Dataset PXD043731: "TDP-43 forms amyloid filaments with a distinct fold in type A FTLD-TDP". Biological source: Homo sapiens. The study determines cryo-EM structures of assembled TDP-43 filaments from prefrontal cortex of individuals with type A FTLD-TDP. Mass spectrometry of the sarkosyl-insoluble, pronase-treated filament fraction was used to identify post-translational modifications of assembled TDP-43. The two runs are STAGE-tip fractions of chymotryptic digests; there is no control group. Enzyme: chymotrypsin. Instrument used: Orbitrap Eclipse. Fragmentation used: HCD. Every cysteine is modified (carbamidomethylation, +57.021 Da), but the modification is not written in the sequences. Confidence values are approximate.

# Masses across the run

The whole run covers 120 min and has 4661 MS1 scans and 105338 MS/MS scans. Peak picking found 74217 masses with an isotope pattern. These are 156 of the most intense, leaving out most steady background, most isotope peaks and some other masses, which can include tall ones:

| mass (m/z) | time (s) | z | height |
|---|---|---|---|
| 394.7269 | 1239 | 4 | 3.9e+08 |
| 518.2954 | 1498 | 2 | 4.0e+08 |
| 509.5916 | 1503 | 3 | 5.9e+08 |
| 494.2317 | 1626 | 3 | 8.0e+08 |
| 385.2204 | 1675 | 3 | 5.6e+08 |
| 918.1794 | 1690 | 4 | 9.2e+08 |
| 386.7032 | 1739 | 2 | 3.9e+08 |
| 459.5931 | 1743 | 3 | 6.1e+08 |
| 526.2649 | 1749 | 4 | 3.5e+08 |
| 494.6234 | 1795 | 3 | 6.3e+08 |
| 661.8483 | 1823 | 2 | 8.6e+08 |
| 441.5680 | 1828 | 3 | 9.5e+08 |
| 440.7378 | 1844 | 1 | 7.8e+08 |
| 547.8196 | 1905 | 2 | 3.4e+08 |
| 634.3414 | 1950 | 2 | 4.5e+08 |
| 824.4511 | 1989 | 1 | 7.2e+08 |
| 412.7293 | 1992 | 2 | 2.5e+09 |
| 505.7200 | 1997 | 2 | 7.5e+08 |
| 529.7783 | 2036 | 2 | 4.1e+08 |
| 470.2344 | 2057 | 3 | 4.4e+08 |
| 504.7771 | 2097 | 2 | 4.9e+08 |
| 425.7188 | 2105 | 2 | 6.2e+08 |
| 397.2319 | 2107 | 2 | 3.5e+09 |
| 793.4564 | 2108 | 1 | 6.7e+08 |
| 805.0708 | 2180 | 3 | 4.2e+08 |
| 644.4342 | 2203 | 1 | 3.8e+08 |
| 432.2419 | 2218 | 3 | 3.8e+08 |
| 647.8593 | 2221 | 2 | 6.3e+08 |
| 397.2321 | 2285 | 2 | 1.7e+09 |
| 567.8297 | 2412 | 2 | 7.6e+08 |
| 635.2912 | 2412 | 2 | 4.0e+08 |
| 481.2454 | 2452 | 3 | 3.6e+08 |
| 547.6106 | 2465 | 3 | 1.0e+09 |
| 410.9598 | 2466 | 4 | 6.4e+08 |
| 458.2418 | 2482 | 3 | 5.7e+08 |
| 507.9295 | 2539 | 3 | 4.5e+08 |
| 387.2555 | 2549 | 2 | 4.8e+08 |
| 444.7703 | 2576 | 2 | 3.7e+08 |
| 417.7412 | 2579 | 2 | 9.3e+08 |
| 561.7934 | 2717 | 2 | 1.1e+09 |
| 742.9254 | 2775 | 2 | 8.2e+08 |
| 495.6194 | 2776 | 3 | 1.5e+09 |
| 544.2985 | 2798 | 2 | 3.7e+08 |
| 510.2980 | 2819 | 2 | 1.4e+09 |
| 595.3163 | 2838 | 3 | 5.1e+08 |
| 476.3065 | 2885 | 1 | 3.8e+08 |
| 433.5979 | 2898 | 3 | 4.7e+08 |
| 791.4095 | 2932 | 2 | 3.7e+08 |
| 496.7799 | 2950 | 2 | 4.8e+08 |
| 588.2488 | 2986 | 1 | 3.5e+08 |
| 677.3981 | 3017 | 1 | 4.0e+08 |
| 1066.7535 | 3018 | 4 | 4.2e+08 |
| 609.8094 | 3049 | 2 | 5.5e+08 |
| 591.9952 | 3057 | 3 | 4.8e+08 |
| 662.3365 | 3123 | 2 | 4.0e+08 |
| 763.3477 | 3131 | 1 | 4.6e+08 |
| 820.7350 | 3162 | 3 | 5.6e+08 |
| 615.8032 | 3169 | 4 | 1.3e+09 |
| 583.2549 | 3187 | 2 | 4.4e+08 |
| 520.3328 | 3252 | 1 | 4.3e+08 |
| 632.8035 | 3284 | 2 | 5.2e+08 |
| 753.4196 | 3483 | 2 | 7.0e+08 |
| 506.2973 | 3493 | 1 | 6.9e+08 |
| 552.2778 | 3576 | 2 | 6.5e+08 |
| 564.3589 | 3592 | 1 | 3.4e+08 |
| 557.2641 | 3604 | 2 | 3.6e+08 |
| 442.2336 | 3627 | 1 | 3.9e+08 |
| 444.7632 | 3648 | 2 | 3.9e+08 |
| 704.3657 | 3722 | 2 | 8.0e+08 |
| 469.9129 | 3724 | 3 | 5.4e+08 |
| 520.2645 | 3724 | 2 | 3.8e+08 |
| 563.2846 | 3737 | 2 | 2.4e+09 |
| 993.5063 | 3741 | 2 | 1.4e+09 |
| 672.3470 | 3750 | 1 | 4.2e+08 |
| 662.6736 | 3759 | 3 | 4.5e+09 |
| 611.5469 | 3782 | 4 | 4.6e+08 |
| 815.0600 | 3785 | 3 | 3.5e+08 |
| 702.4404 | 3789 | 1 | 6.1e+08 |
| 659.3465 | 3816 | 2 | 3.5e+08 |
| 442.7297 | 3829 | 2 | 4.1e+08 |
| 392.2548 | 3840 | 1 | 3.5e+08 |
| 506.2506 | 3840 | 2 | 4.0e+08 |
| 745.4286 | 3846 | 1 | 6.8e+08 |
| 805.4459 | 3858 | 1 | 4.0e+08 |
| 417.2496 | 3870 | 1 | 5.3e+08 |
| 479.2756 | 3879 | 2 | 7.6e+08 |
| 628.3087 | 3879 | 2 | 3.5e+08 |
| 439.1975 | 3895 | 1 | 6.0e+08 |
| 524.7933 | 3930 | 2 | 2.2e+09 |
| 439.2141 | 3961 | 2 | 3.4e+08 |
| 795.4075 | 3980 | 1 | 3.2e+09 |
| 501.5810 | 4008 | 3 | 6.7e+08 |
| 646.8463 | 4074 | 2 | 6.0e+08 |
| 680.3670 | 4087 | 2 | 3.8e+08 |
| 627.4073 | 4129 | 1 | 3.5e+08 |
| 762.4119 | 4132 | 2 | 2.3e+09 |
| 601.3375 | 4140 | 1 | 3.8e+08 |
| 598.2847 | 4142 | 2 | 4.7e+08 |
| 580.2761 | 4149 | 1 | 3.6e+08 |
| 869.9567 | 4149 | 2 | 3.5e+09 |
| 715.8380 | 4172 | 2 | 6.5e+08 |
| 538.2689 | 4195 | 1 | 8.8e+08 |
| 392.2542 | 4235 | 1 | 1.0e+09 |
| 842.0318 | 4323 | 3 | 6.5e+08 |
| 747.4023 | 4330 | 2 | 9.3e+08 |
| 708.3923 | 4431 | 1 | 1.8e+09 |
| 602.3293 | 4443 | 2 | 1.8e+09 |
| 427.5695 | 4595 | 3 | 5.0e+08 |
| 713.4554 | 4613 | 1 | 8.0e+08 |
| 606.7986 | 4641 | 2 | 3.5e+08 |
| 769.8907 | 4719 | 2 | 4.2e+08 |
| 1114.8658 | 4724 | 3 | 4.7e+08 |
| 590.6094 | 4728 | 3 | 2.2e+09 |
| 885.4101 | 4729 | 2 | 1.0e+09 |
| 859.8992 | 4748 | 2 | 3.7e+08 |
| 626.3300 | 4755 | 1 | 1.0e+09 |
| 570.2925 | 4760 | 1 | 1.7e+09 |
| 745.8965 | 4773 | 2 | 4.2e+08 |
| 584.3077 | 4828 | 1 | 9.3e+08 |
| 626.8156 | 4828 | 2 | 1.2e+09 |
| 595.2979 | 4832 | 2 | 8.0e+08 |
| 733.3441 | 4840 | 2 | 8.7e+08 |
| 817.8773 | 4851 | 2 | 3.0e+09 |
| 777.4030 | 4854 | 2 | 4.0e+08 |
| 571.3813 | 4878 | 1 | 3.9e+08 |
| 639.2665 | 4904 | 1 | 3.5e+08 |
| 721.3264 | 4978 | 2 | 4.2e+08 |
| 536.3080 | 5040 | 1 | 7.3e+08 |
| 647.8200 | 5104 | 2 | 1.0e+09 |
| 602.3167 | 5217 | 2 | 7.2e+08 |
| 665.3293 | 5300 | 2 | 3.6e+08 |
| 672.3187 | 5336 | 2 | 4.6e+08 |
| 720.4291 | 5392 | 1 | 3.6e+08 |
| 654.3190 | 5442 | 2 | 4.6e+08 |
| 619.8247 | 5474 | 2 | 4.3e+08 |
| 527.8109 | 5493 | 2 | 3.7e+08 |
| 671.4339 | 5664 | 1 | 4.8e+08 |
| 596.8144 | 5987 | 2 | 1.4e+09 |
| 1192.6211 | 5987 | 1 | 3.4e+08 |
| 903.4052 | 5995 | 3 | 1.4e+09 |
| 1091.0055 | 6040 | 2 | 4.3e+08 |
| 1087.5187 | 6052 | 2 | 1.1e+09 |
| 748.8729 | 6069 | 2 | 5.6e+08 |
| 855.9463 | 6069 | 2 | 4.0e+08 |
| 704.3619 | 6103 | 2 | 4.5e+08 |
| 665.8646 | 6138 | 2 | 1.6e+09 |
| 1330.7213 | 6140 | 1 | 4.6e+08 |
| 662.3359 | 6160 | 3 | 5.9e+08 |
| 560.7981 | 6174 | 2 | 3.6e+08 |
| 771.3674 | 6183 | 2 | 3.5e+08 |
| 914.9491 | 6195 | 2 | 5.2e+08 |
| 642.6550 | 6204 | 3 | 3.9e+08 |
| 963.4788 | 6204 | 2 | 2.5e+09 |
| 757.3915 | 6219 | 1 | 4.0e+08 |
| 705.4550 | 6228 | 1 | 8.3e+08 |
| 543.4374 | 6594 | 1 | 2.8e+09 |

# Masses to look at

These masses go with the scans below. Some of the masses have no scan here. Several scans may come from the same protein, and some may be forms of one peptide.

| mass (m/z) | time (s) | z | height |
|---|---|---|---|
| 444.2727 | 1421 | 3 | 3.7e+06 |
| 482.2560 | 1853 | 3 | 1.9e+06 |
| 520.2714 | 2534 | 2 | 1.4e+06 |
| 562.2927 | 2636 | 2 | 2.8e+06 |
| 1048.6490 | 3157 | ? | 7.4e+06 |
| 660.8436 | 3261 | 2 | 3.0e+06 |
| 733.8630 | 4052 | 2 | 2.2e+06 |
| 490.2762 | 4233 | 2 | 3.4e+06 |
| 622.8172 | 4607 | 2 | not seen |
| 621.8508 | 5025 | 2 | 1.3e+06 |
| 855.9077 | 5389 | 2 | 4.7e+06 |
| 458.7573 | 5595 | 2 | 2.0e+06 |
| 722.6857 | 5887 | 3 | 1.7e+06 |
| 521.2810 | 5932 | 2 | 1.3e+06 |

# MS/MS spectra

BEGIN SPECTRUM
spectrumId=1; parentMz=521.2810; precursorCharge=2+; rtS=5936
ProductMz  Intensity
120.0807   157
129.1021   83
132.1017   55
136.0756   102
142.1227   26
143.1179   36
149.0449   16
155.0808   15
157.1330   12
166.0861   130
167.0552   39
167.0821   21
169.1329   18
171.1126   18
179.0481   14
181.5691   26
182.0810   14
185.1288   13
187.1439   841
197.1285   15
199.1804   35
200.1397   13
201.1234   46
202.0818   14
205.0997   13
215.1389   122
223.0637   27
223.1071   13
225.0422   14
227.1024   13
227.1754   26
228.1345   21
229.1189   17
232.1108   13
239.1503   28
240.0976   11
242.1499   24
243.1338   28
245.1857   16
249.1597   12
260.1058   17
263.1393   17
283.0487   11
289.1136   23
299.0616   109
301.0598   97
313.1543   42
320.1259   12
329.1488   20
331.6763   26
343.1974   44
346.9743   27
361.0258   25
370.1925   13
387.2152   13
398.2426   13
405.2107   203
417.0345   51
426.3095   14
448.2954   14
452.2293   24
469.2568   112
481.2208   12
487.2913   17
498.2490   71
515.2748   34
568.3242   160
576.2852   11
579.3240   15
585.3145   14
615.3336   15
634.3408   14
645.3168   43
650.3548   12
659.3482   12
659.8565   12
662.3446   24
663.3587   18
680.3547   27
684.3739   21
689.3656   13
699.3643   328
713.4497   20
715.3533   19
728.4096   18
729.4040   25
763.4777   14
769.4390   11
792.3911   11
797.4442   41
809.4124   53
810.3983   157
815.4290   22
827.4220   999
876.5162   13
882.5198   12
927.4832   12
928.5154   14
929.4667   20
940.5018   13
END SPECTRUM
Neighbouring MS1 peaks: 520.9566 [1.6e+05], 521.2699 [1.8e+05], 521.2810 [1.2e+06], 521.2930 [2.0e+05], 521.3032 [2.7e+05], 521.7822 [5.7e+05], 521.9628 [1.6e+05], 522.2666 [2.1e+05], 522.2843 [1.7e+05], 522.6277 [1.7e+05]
Top candidate: TIQMVRFF (prob. 99%)
Protein: Ubiquitin carboxyl-terminal hydrolase 14 (USP14, P54578)
Marked peaks:
ion	m/z
imm F	120.0807
y1	166.0861
a2	187.1439
b2-H2O	197.1285
b2	215.1389
int. QM-CO	232.1108
int. IQ	242.1499
int. QM	260.1058
y2	313.1543
b3	343.1974
int. MVR	387.2152
y3-NH3	452.2293
y3	469.2568
int. QMVR	515.2748
y4	568.3242
y5	699.3643
b6	729.4040
y6-NH3	810.3983
y6	827.4220
y7	940.5018

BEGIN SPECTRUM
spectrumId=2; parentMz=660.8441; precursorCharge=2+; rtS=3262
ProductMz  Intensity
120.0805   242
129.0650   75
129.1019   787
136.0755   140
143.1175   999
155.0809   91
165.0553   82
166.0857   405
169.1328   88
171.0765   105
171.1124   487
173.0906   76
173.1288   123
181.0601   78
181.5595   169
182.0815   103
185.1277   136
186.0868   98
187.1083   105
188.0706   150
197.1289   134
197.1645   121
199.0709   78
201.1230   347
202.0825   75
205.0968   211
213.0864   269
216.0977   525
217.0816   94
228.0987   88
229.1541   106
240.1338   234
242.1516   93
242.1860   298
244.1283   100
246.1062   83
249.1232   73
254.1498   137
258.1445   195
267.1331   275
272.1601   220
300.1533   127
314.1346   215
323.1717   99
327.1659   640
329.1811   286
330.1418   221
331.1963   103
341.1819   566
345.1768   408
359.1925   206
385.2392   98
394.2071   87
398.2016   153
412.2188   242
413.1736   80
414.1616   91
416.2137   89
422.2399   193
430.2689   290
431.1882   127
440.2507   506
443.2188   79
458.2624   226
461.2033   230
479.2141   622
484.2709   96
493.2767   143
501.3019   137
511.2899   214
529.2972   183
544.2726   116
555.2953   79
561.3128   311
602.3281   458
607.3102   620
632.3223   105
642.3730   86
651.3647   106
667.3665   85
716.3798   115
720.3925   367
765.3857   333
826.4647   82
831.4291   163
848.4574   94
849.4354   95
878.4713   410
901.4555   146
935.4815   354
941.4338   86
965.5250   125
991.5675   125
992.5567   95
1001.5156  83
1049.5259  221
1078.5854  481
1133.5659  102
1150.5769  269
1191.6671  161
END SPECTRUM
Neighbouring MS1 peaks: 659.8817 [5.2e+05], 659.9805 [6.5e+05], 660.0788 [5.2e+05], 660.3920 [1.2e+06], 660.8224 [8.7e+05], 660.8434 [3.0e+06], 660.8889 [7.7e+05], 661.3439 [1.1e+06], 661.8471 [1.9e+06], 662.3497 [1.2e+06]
Top candidate: GITNSQLKPDTF (prob. 99%)
Protein: BDNF/NT-3 growth factors receptor (NTRK2, Q16620)
Marked peaks:
ion	m/z
imm F	120.0805
a2	143.1175
y1	166.0857
b2	171.1124
y2-H2O	249.1232
b3-H2O	254.1498
y2	267.1331
b3	272.1601
int. PDT	314.1346
int. ITN	329.1811
int. NSQ	330.1418
int. KPD	341.1819
y7-NH3++	416.2137
int. TNSQ	431.1882
y4-H2O	461.2033
y4	479.2141
y5	607.3102
y6	720.3925
y7-NH3	831.4291
y7	848.4574
y8	935.4815
y9	1049.5259
y10	1150.5769

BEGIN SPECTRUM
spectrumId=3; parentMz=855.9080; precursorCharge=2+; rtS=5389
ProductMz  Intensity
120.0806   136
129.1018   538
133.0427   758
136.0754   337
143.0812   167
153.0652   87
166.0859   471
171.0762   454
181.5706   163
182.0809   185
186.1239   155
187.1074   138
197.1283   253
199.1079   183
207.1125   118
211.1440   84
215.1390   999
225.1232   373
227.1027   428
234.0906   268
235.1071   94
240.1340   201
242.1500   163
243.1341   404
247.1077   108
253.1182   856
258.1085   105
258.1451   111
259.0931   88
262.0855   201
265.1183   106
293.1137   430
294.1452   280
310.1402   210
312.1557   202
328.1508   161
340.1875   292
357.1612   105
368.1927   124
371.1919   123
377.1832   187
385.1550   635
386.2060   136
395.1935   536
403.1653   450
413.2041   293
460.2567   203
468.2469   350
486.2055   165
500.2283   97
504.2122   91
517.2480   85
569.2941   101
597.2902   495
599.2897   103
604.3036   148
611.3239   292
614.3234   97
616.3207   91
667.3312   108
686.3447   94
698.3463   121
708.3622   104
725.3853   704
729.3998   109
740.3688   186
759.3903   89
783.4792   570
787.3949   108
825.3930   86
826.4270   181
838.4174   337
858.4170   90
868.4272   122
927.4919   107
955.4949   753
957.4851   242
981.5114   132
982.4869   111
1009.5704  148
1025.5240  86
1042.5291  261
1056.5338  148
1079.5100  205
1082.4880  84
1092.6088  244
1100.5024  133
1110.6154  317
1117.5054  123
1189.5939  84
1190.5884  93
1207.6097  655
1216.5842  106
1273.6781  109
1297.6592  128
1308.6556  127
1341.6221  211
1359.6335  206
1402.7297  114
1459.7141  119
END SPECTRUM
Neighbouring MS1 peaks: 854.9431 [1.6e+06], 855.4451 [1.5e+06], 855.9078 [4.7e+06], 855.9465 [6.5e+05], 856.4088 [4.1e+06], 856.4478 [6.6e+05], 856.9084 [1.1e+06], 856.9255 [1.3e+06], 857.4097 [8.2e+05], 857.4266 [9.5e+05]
Top candidate: ELCTPELQEKMVSF (prob. 99%)
Protein: Ubiquitin carboxyl-terminal hydrolase 14 (USP14, P54578)
Marked peaks:
ion	m/z
imm F	120.0806
imm C(cam)	133.0427
y1	166.0859
a2	215.1390
b2-H2O	225.1232
y2-H2O	235.1071
b2	243.1341
y2	253.1182
int. TPE-H2O	310.1402
int. TPE	328.1508
int. PEL	340.1875
int. QEK-H2O	368.1927
int. ELQ	371.1919
b3-H2O	385.1550
int. QEK	386.2060
b3	403.1653
int. PELQ	468.2469
b4-H2O	486.2055
b4	504.2122
int. QEKM	517.2480
int. PELQE	597.2902
y10++	604.3036
y5	611.3239
int. PELQEK	725.3853
y6	740.3688
b7-H2O	825.3930
y7	868.4272
y8	981.5114
b9-H2O	1082.4880
b9	1100.5024
y10-H2O	1189.5939
y10-NH3	1190.5884
y10	1207.6097
y11	1308.6556
b11-H2O	1341.6221
b11	1359.6335

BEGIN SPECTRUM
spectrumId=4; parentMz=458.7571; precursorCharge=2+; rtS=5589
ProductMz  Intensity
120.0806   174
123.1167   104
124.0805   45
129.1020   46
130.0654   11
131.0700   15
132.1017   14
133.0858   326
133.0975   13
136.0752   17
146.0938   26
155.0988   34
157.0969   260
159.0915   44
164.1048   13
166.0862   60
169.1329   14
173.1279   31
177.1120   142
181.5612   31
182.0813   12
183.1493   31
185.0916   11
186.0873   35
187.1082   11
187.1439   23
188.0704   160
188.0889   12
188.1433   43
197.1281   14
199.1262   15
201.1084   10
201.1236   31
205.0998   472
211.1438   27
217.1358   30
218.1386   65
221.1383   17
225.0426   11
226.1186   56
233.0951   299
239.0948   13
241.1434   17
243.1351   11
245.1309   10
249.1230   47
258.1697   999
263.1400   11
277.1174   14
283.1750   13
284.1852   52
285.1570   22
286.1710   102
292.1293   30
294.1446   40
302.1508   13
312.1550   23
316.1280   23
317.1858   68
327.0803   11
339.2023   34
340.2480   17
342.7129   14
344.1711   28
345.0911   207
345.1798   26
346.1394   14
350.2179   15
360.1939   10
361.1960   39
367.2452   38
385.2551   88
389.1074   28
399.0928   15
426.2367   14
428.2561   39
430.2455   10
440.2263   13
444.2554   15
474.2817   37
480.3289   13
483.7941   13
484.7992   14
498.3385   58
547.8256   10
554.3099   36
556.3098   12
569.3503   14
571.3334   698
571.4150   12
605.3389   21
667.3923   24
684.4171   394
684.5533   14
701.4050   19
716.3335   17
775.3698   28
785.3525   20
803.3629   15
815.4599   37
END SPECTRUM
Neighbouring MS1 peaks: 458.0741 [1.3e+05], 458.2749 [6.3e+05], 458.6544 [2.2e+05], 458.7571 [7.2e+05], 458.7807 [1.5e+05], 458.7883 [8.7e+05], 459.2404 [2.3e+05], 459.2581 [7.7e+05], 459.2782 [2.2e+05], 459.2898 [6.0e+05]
Top candidate: TMLPIRW (prob. 99%)
Protein: BDNF/NT-3 growth factors receptor (NTRK2, Q16620) (or a close relative)
Marked peaks:
ion	m/z
imm W	159.0915
y1	205.0998
b2	233.0951
y4++	286.1710
y5++	342.7129
y2-NH3	344.1711
y2	361.1960
int. PIR	367.2452
y3	474.2817
int. LPIR	480.3289
y4-NH3	554.3099
b5	556.3098
y4	571.3334
y5-NH3	667.3923
y5	684.4171
y6	815.4599

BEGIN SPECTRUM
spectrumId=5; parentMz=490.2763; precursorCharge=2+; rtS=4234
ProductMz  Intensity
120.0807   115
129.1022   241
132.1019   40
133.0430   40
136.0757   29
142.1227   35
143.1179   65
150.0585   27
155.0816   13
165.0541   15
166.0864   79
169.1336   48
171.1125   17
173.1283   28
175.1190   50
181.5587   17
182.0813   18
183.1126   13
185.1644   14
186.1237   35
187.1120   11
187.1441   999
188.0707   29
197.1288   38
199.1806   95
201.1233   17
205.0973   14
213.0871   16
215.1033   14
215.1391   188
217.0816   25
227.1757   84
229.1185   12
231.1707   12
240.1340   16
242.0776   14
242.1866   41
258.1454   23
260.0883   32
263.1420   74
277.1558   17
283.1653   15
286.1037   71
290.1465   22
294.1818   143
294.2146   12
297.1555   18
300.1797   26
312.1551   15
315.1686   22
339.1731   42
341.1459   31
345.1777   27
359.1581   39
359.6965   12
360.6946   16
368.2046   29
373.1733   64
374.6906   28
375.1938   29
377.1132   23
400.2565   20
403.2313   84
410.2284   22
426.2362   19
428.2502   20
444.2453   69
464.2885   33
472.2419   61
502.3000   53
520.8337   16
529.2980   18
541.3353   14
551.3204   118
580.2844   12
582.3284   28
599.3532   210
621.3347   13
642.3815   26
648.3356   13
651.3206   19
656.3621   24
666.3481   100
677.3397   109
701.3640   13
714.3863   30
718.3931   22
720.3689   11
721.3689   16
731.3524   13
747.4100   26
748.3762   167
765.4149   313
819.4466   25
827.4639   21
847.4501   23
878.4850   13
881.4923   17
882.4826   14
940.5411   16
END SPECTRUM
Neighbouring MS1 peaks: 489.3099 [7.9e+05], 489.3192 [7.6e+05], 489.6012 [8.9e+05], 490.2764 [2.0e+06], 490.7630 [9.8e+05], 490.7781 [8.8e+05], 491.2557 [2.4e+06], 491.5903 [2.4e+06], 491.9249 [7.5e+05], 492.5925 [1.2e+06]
Top candidate: TIVDSGLKF (prob. 99%)
Protein: BDNF/NT-3 growth factors receptor (NTRK2, Q16620)
Marked peaks:
ion	m/z
imm F	120.0807
int. GL-CO	143.1179
y1	166.0864
int. GL	171.1125
a2	187.1441
b2-H2O	197.1288
int. VD	215.1033
b2	215.1391
int. SGL-H2O	240.1340
int. DSG-H2O	242.0776
int. LK	242.1866
int. SGL	258.1454
int. DSG	260.0883
y2-NH3	277.1558
y2	294.1818
int. VDSG	359.1581
int. DSGL	373.1733
y4	464.2885
y5	551.3204
y6-H2O	648.3356
y6	666.3481
y7-H2O	747.4100
y7	765.4149

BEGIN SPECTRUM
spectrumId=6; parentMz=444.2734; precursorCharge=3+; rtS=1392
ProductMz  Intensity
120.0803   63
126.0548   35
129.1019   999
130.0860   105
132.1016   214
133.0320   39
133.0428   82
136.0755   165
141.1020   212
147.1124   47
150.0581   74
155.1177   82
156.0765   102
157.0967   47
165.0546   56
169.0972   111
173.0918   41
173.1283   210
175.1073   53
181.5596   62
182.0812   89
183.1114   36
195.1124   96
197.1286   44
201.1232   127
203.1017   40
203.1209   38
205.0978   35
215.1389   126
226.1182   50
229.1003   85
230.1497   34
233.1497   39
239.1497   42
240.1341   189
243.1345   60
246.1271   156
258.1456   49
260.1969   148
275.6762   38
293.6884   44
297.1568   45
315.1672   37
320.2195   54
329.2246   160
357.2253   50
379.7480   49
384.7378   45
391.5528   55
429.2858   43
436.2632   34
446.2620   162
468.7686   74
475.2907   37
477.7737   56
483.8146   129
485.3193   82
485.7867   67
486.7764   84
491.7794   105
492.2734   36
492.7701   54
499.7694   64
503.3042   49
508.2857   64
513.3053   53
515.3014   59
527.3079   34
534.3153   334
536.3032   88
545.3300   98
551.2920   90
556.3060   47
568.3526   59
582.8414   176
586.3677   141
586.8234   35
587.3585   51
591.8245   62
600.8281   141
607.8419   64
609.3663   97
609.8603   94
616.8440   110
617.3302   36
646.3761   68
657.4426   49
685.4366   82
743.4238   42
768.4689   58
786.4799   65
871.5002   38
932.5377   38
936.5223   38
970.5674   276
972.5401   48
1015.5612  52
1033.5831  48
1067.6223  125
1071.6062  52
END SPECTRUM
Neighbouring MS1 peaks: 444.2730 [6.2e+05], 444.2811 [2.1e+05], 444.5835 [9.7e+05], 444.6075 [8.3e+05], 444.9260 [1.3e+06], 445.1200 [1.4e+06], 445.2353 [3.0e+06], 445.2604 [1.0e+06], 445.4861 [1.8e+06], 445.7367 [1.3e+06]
Top candidate: VTRKTVTVGEKL (prob. 99%)
Protein: Unconventional myosin-IXa (MYO9A, B2RTY4)
Marked peaks:
ion	m/z
y1	132.1016
a2	173.1283
b2-H2O	183.1114
b2	201.1232
int. TVG-H2O	240.1341
int. TVG	258.1456
y2	260.1969
b5++	293.6884
int. GEK-H2O	297.1568
int. GEK	315.1672
a3	329.2246
b3	357.2253
b7-H2O++	384.7378
y4	446.2620
b4	485.3193
b10-H2O++	527.3079
y5	545.3300
b5-H2O	568.3526
b5	586.3677
y6	646.3761
a6	657.4426
b6	685.4366
b7-H2O	768.4689
b7	786.4799
b10	1071.6062

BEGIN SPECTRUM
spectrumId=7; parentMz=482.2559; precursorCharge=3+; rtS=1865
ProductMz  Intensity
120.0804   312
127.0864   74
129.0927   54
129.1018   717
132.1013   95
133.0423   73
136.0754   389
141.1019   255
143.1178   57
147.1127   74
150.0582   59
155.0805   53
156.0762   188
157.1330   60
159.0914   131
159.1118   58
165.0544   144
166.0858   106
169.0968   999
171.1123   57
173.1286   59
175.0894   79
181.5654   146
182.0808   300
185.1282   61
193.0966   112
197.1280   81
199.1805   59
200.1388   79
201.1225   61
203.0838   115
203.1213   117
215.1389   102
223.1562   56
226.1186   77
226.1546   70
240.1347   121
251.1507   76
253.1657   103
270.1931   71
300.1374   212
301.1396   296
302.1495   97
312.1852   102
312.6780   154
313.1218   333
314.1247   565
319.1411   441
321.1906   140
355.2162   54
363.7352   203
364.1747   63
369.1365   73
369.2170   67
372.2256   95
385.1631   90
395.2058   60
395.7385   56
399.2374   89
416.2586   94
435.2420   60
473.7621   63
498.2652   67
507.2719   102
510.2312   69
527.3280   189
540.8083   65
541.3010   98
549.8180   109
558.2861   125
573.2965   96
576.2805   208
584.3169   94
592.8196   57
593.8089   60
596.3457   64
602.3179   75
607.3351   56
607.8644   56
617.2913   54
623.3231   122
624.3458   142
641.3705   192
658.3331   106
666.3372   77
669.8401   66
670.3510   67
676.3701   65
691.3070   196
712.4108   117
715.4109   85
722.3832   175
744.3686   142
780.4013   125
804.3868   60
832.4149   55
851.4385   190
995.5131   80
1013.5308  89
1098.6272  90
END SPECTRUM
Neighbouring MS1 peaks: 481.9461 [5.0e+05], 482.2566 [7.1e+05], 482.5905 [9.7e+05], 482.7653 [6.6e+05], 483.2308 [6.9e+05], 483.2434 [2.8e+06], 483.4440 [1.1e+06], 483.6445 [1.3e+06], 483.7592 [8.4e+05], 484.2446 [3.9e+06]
Top candidate: LREKNLDGSIHY (prob. 99%)
Protein: Unconventional myosin-IXa (MYO9A, B2RTY4)
Marked peaks:
ion	m/z
b2-NH3++	127.0864
imm Y	136.0754
y1	182.0808
b2-NH3	253.1657
b2	270.1931
b5-H2O++	312.1852
b5-NH3++	312.6780
y2	319.1411
b5++	321.1906
b6-NH3++	369.2170
int. GSIH	395.2058
b3	399.2374
b7++	435.2420
b9-H2O++	498.2652
b9++	507.2719
b4	527.3280
y5	576.2805
b5-NH3	624.3458
b5	641.3705
y11++	666.3372
y6	691.3070
y7	804.3868
b9-H2O	995.5131
b9	1013.5308

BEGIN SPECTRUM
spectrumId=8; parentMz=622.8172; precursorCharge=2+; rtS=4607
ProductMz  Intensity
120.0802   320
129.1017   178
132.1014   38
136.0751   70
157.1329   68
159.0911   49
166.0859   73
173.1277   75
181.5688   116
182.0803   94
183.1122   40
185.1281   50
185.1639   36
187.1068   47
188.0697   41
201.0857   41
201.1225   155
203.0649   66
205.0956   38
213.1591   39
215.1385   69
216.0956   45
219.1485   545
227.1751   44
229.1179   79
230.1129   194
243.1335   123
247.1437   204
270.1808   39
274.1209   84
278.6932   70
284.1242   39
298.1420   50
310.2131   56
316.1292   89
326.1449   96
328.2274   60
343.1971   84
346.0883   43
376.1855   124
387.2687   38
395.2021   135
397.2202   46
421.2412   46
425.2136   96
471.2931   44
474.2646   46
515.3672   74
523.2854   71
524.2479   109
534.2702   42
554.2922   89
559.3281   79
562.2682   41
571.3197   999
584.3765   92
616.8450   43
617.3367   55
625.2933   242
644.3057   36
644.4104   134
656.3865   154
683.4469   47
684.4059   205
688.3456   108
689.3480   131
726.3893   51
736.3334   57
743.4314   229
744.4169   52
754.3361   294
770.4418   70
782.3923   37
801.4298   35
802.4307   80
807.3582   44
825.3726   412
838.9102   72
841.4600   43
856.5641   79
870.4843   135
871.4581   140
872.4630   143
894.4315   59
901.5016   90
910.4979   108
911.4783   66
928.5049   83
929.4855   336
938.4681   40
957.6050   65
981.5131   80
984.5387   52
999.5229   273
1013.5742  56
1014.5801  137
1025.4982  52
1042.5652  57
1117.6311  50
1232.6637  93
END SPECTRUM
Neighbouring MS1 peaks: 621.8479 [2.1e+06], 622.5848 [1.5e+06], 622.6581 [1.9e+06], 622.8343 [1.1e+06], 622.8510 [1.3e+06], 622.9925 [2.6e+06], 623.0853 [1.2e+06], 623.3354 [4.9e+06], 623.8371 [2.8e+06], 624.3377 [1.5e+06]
Top candidate: DSLGESPVRVW (prob. 90%)
Protein: Unconventional myosin-IXa (MYO9A, B2RTY4)
Marked peaks:
ion	m/z
imm W	159.0911
b2	203.0649
y1	205.0956
b3-H2O	298.1420
y4	559.3281
y5	656.3865
y6-NH3	726.3893
y6	743.4314
y7	872.4630
y8-H2O	911.4783
y8	929.4855
y9	1042.5652

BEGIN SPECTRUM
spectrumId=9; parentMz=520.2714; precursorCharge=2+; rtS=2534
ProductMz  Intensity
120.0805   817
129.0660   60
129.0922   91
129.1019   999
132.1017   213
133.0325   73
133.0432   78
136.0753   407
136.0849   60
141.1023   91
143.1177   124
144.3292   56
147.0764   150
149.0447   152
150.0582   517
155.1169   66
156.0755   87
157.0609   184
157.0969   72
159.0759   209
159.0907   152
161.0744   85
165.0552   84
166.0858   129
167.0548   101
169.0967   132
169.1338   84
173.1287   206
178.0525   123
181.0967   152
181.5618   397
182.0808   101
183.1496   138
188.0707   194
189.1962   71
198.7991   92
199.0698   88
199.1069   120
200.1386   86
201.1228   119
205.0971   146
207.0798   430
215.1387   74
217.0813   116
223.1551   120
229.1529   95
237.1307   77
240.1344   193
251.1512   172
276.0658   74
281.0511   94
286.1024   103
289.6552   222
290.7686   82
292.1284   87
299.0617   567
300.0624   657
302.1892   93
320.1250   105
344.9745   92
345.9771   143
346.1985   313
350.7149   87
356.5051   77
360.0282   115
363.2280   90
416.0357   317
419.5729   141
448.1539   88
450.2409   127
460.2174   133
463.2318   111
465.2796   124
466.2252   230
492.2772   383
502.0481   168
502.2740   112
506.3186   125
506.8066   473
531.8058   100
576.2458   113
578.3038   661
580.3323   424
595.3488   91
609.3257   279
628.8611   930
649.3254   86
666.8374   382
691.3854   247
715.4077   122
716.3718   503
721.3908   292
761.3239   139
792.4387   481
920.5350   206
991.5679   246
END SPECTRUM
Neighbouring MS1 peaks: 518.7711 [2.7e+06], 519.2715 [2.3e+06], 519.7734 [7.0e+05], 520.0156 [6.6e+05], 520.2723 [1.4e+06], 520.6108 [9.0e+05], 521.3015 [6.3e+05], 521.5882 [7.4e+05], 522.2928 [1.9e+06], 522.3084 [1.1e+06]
Top candidate: HIAQQIAAGM (prob. 85%); else something else (prob. 15%)
Protein: BDNF/NT-3 growth factors receptor (NTRK2, Q16620)
Marked peaks:
ion	m/z
y1	150.0582
y2	207.0798
a2	223.1551
b2	251.1512
b5++	289.6552
b6++	346.1985
b4	450.2409
b5	578.3038
b6	691.3854

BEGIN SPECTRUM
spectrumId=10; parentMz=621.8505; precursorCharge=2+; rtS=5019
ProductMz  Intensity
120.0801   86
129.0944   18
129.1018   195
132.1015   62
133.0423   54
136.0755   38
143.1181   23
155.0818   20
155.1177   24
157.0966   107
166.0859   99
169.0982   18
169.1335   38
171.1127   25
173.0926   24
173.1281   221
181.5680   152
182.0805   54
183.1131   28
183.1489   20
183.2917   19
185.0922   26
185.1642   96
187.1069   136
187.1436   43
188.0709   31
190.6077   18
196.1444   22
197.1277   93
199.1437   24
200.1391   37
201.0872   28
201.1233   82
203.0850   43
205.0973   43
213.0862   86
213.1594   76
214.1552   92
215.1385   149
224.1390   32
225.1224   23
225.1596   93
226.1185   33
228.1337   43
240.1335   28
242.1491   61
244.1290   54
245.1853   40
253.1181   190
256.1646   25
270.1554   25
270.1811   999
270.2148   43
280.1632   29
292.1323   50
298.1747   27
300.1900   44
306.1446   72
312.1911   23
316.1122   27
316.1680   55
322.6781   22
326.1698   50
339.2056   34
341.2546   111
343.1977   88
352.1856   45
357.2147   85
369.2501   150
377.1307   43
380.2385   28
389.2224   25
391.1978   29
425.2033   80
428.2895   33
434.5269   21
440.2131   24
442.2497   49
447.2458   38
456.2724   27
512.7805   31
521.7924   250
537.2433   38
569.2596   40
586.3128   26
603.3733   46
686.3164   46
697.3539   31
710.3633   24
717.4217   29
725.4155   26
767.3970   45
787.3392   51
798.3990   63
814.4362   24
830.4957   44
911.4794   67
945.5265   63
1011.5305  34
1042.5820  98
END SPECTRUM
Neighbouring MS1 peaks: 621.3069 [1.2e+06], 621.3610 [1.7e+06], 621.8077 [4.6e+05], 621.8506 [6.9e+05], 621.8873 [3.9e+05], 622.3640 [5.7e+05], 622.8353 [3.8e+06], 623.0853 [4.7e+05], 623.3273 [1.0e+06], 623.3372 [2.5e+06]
Top candidate: LSPDIKTLDQI (prob. 45%); else SLPDLNEKTLL (prob. 30%); else something else (prob. 25%)
Another sequence also explains some of the peaks.
Marked peaks for the first candidate:
ion	m/z
y1	132.1015
a2	173.1281
b2-H2O	183.1131
b2	201.1233
y2-H2O	242.1491
a3	270.1811
b3-H2O	280.1632
b3	298.1747
int. PDI	326.1698
int. DIK	357.2147
y9-H2O++	512.7805
y9++	521.7924
y6	717.4217
y7	830.4957
y8	945.5265
y9	1042.5820

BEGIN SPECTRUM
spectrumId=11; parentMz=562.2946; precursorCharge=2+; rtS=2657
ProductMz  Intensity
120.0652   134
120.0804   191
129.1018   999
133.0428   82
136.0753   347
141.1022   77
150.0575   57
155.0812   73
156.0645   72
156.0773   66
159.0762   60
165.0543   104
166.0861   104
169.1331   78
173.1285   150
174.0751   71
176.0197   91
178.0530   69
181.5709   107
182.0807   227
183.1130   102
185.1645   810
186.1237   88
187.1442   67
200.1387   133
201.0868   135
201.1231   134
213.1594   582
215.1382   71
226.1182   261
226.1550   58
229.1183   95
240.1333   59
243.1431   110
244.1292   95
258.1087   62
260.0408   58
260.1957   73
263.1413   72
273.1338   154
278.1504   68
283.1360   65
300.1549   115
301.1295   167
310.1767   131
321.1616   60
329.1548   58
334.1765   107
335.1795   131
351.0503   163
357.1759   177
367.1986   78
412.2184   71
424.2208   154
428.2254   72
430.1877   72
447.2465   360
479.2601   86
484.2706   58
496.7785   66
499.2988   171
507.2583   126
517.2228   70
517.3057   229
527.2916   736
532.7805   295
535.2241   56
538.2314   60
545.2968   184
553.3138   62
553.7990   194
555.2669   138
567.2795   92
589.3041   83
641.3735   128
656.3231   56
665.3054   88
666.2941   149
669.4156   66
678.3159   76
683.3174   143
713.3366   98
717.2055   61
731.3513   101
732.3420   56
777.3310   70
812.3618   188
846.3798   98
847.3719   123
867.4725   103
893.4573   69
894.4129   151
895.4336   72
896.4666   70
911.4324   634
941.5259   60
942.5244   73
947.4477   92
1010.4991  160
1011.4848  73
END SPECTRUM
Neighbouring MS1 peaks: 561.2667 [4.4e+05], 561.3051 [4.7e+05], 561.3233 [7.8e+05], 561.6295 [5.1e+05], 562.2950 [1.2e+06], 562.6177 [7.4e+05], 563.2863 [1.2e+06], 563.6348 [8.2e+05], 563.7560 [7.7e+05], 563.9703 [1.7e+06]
Top candidate: IVVEQMNKY (prob. 99%)
Protein: Unconventional myosin-IXa (MYO9A, B2RTY4)
Marked peaks:
ion	m/z
imm Y	136.0753
y1	182.0807
a2	185.1645
b2	213.1594
y2	310.1767
int. VEQ	357.1759
y3	424.2208
y4-NH3	538.2314
y4	555.2669
y5-NH3	666.2941
y5	683.3174
y6	812.3618
y7-NH3	894.4129
y7	911.4324
b8	942.5244
y8	1010.4991

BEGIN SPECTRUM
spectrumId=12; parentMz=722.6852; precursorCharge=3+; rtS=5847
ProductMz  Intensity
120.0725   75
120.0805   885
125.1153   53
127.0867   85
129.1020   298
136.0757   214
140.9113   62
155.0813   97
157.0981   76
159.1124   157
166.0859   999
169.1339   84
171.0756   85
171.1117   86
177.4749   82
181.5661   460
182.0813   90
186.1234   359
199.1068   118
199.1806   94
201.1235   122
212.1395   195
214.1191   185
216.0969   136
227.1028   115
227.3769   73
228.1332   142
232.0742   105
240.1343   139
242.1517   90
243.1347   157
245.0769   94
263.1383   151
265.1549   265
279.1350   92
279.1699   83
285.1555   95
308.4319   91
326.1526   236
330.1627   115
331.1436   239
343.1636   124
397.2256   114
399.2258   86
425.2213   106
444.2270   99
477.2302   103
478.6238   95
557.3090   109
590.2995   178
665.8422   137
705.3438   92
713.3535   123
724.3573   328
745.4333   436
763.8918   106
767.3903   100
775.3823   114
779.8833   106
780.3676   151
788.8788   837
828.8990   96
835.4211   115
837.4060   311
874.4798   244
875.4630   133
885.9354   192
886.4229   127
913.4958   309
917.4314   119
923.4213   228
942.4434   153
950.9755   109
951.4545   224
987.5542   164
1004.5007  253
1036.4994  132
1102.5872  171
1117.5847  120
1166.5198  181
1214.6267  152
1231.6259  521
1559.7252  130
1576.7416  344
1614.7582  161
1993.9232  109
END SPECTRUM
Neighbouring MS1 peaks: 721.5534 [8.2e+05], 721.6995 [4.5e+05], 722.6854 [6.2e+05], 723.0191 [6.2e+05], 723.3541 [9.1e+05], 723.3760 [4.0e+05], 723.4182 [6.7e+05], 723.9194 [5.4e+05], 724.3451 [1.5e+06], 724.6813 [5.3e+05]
Top candidate: GKEKFEGVELNTDEPPMVF (prob. 99%)
Protein: Ubiquitin carboxyl-terminal hydrolase 14 (USP14, P54578)
Marked peaks:
ion	m/z
imm F	120.0805
int. GV-CO	129.1020
int. GV	157.0981
y1	166.0859
b2	186.1234
int. EP-CO	199.1068
int. NT	216.0969
int. EP	227.1028
int. LN	228.1332
int. EL	243.1347
int. DE	245.0769
y2	265.1549
int. PPM	326.1526
int. GVEL	399.2258
int. PPMV	425.2213
y5	590.2995
b13++	724.3573
b14-H2O++	779.8833
b14-NH3++	780.3676
b14++	788.8788
b15-NH3++	828.8990
b15++	837.4060
b8	875.4630
b16++	885.9354
y16-H2O++	917.4314
b17-H2O++	942.4434
b17++	951.4545
b9	1004.5007
b10	1117.5847
b11	1231.6259
b14-NH3	1559.7252
b14	1576.7416

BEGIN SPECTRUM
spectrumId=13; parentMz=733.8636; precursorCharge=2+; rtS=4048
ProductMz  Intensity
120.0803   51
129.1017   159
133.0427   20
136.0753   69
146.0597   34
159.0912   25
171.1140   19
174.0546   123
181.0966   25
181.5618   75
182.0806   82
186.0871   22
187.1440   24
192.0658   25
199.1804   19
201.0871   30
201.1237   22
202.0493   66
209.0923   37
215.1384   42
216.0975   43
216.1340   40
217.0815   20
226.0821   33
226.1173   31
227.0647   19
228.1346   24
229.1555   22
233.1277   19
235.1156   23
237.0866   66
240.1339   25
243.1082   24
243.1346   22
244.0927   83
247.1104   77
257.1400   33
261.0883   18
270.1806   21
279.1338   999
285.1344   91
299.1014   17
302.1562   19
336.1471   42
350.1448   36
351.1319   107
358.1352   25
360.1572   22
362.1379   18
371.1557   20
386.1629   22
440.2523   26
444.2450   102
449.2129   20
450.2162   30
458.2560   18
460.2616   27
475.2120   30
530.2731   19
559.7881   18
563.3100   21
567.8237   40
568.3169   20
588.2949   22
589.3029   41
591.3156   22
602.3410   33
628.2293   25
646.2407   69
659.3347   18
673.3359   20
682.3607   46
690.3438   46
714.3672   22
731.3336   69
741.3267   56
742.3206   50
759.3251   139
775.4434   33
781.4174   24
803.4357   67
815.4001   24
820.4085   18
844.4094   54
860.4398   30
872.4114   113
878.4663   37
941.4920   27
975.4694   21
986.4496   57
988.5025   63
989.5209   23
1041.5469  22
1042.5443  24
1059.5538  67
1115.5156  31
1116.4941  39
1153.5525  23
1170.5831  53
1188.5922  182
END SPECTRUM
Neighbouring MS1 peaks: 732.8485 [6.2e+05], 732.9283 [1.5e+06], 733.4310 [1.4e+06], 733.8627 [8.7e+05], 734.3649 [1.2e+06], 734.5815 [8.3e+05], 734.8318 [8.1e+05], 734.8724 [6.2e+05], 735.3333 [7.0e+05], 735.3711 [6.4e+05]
Top candidate: SKLMETLGQAEPY (prob. 99%)
Protein: Unconventional myosin-IXa (MYO9A, B2RTY4)
Marked peaks:
ion	m/z
imm Y	136.0753
y1	182.0806
b2	216.1340
y2	279.1338
int. MET	362.1379
b4	460.2616
b10++	530.2731
b5	589.3029
b6-NH3	673.3359
b6	690.3438
b7	803.4357
b8	860.4398
b9	988.5025
b10-H2O	1041.5469
b10-NH3	1042.5443
b10	1059.5538
b11-H2O	1170.5831
b11	1188.5922

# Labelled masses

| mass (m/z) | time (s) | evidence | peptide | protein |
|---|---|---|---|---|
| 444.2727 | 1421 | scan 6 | VTRKTVTVGEKL | MYO9A |
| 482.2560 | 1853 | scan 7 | LREKNLDGSIHY | MYO9A |
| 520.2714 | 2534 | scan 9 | HIAQQIAAGM | NTRK2 |
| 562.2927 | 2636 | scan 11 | IVVEQMNKY | MYO9A |
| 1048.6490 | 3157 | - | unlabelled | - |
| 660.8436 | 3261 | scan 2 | GITNSQLKPDTF | NTRK2 |
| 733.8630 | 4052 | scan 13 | SKLMETLGQAEPY | MYO9A |
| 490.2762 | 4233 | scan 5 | TIVDSGLKF | NTRK2 |
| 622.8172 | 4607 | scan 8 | DSLGESPVRVW | MYO9A |
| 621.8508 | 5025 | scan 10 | LSPDIKTLDQI (only a guess) | - |
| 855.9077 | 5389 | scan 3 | ELCTPELQEKMVSF | USP14 |
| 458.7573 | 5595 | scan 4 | TMLPIRW | NTRK2 (or a close relative) |
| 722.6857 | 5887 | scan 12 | GKEKFEGVELNTDEPPMVF | USP14 |
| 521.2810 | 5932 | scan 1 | TIQMVRFF | USP14 |

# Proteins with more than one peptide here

- Scans 1, 3 and 12: 3 peptides of Ubiquitin carboxyl-terminal hydrolase 14 (USP14, P54578). These scans cover residues 11-29, 325-332 and 357-370 of its 494 residues.
- Scans 2, 4, 5 and 9: 4 peptides of BDNF/NT-3 growth factors receptor (NTRK2, Q16620). These scans cover residues 97-105, 518-529, 655-664 and 713-719 of its 822 residues. 1 of the peptides could also come from a close relative.
- Scans 6, 7, 8, 11 and 13: 5 peptides of Unconventional myosin-IXa (MYO9A, B2RTY4). These scans cover residues 107-118, 471-482, 899-911, 1943-1953 and 2243-2251 of its 2548 residues.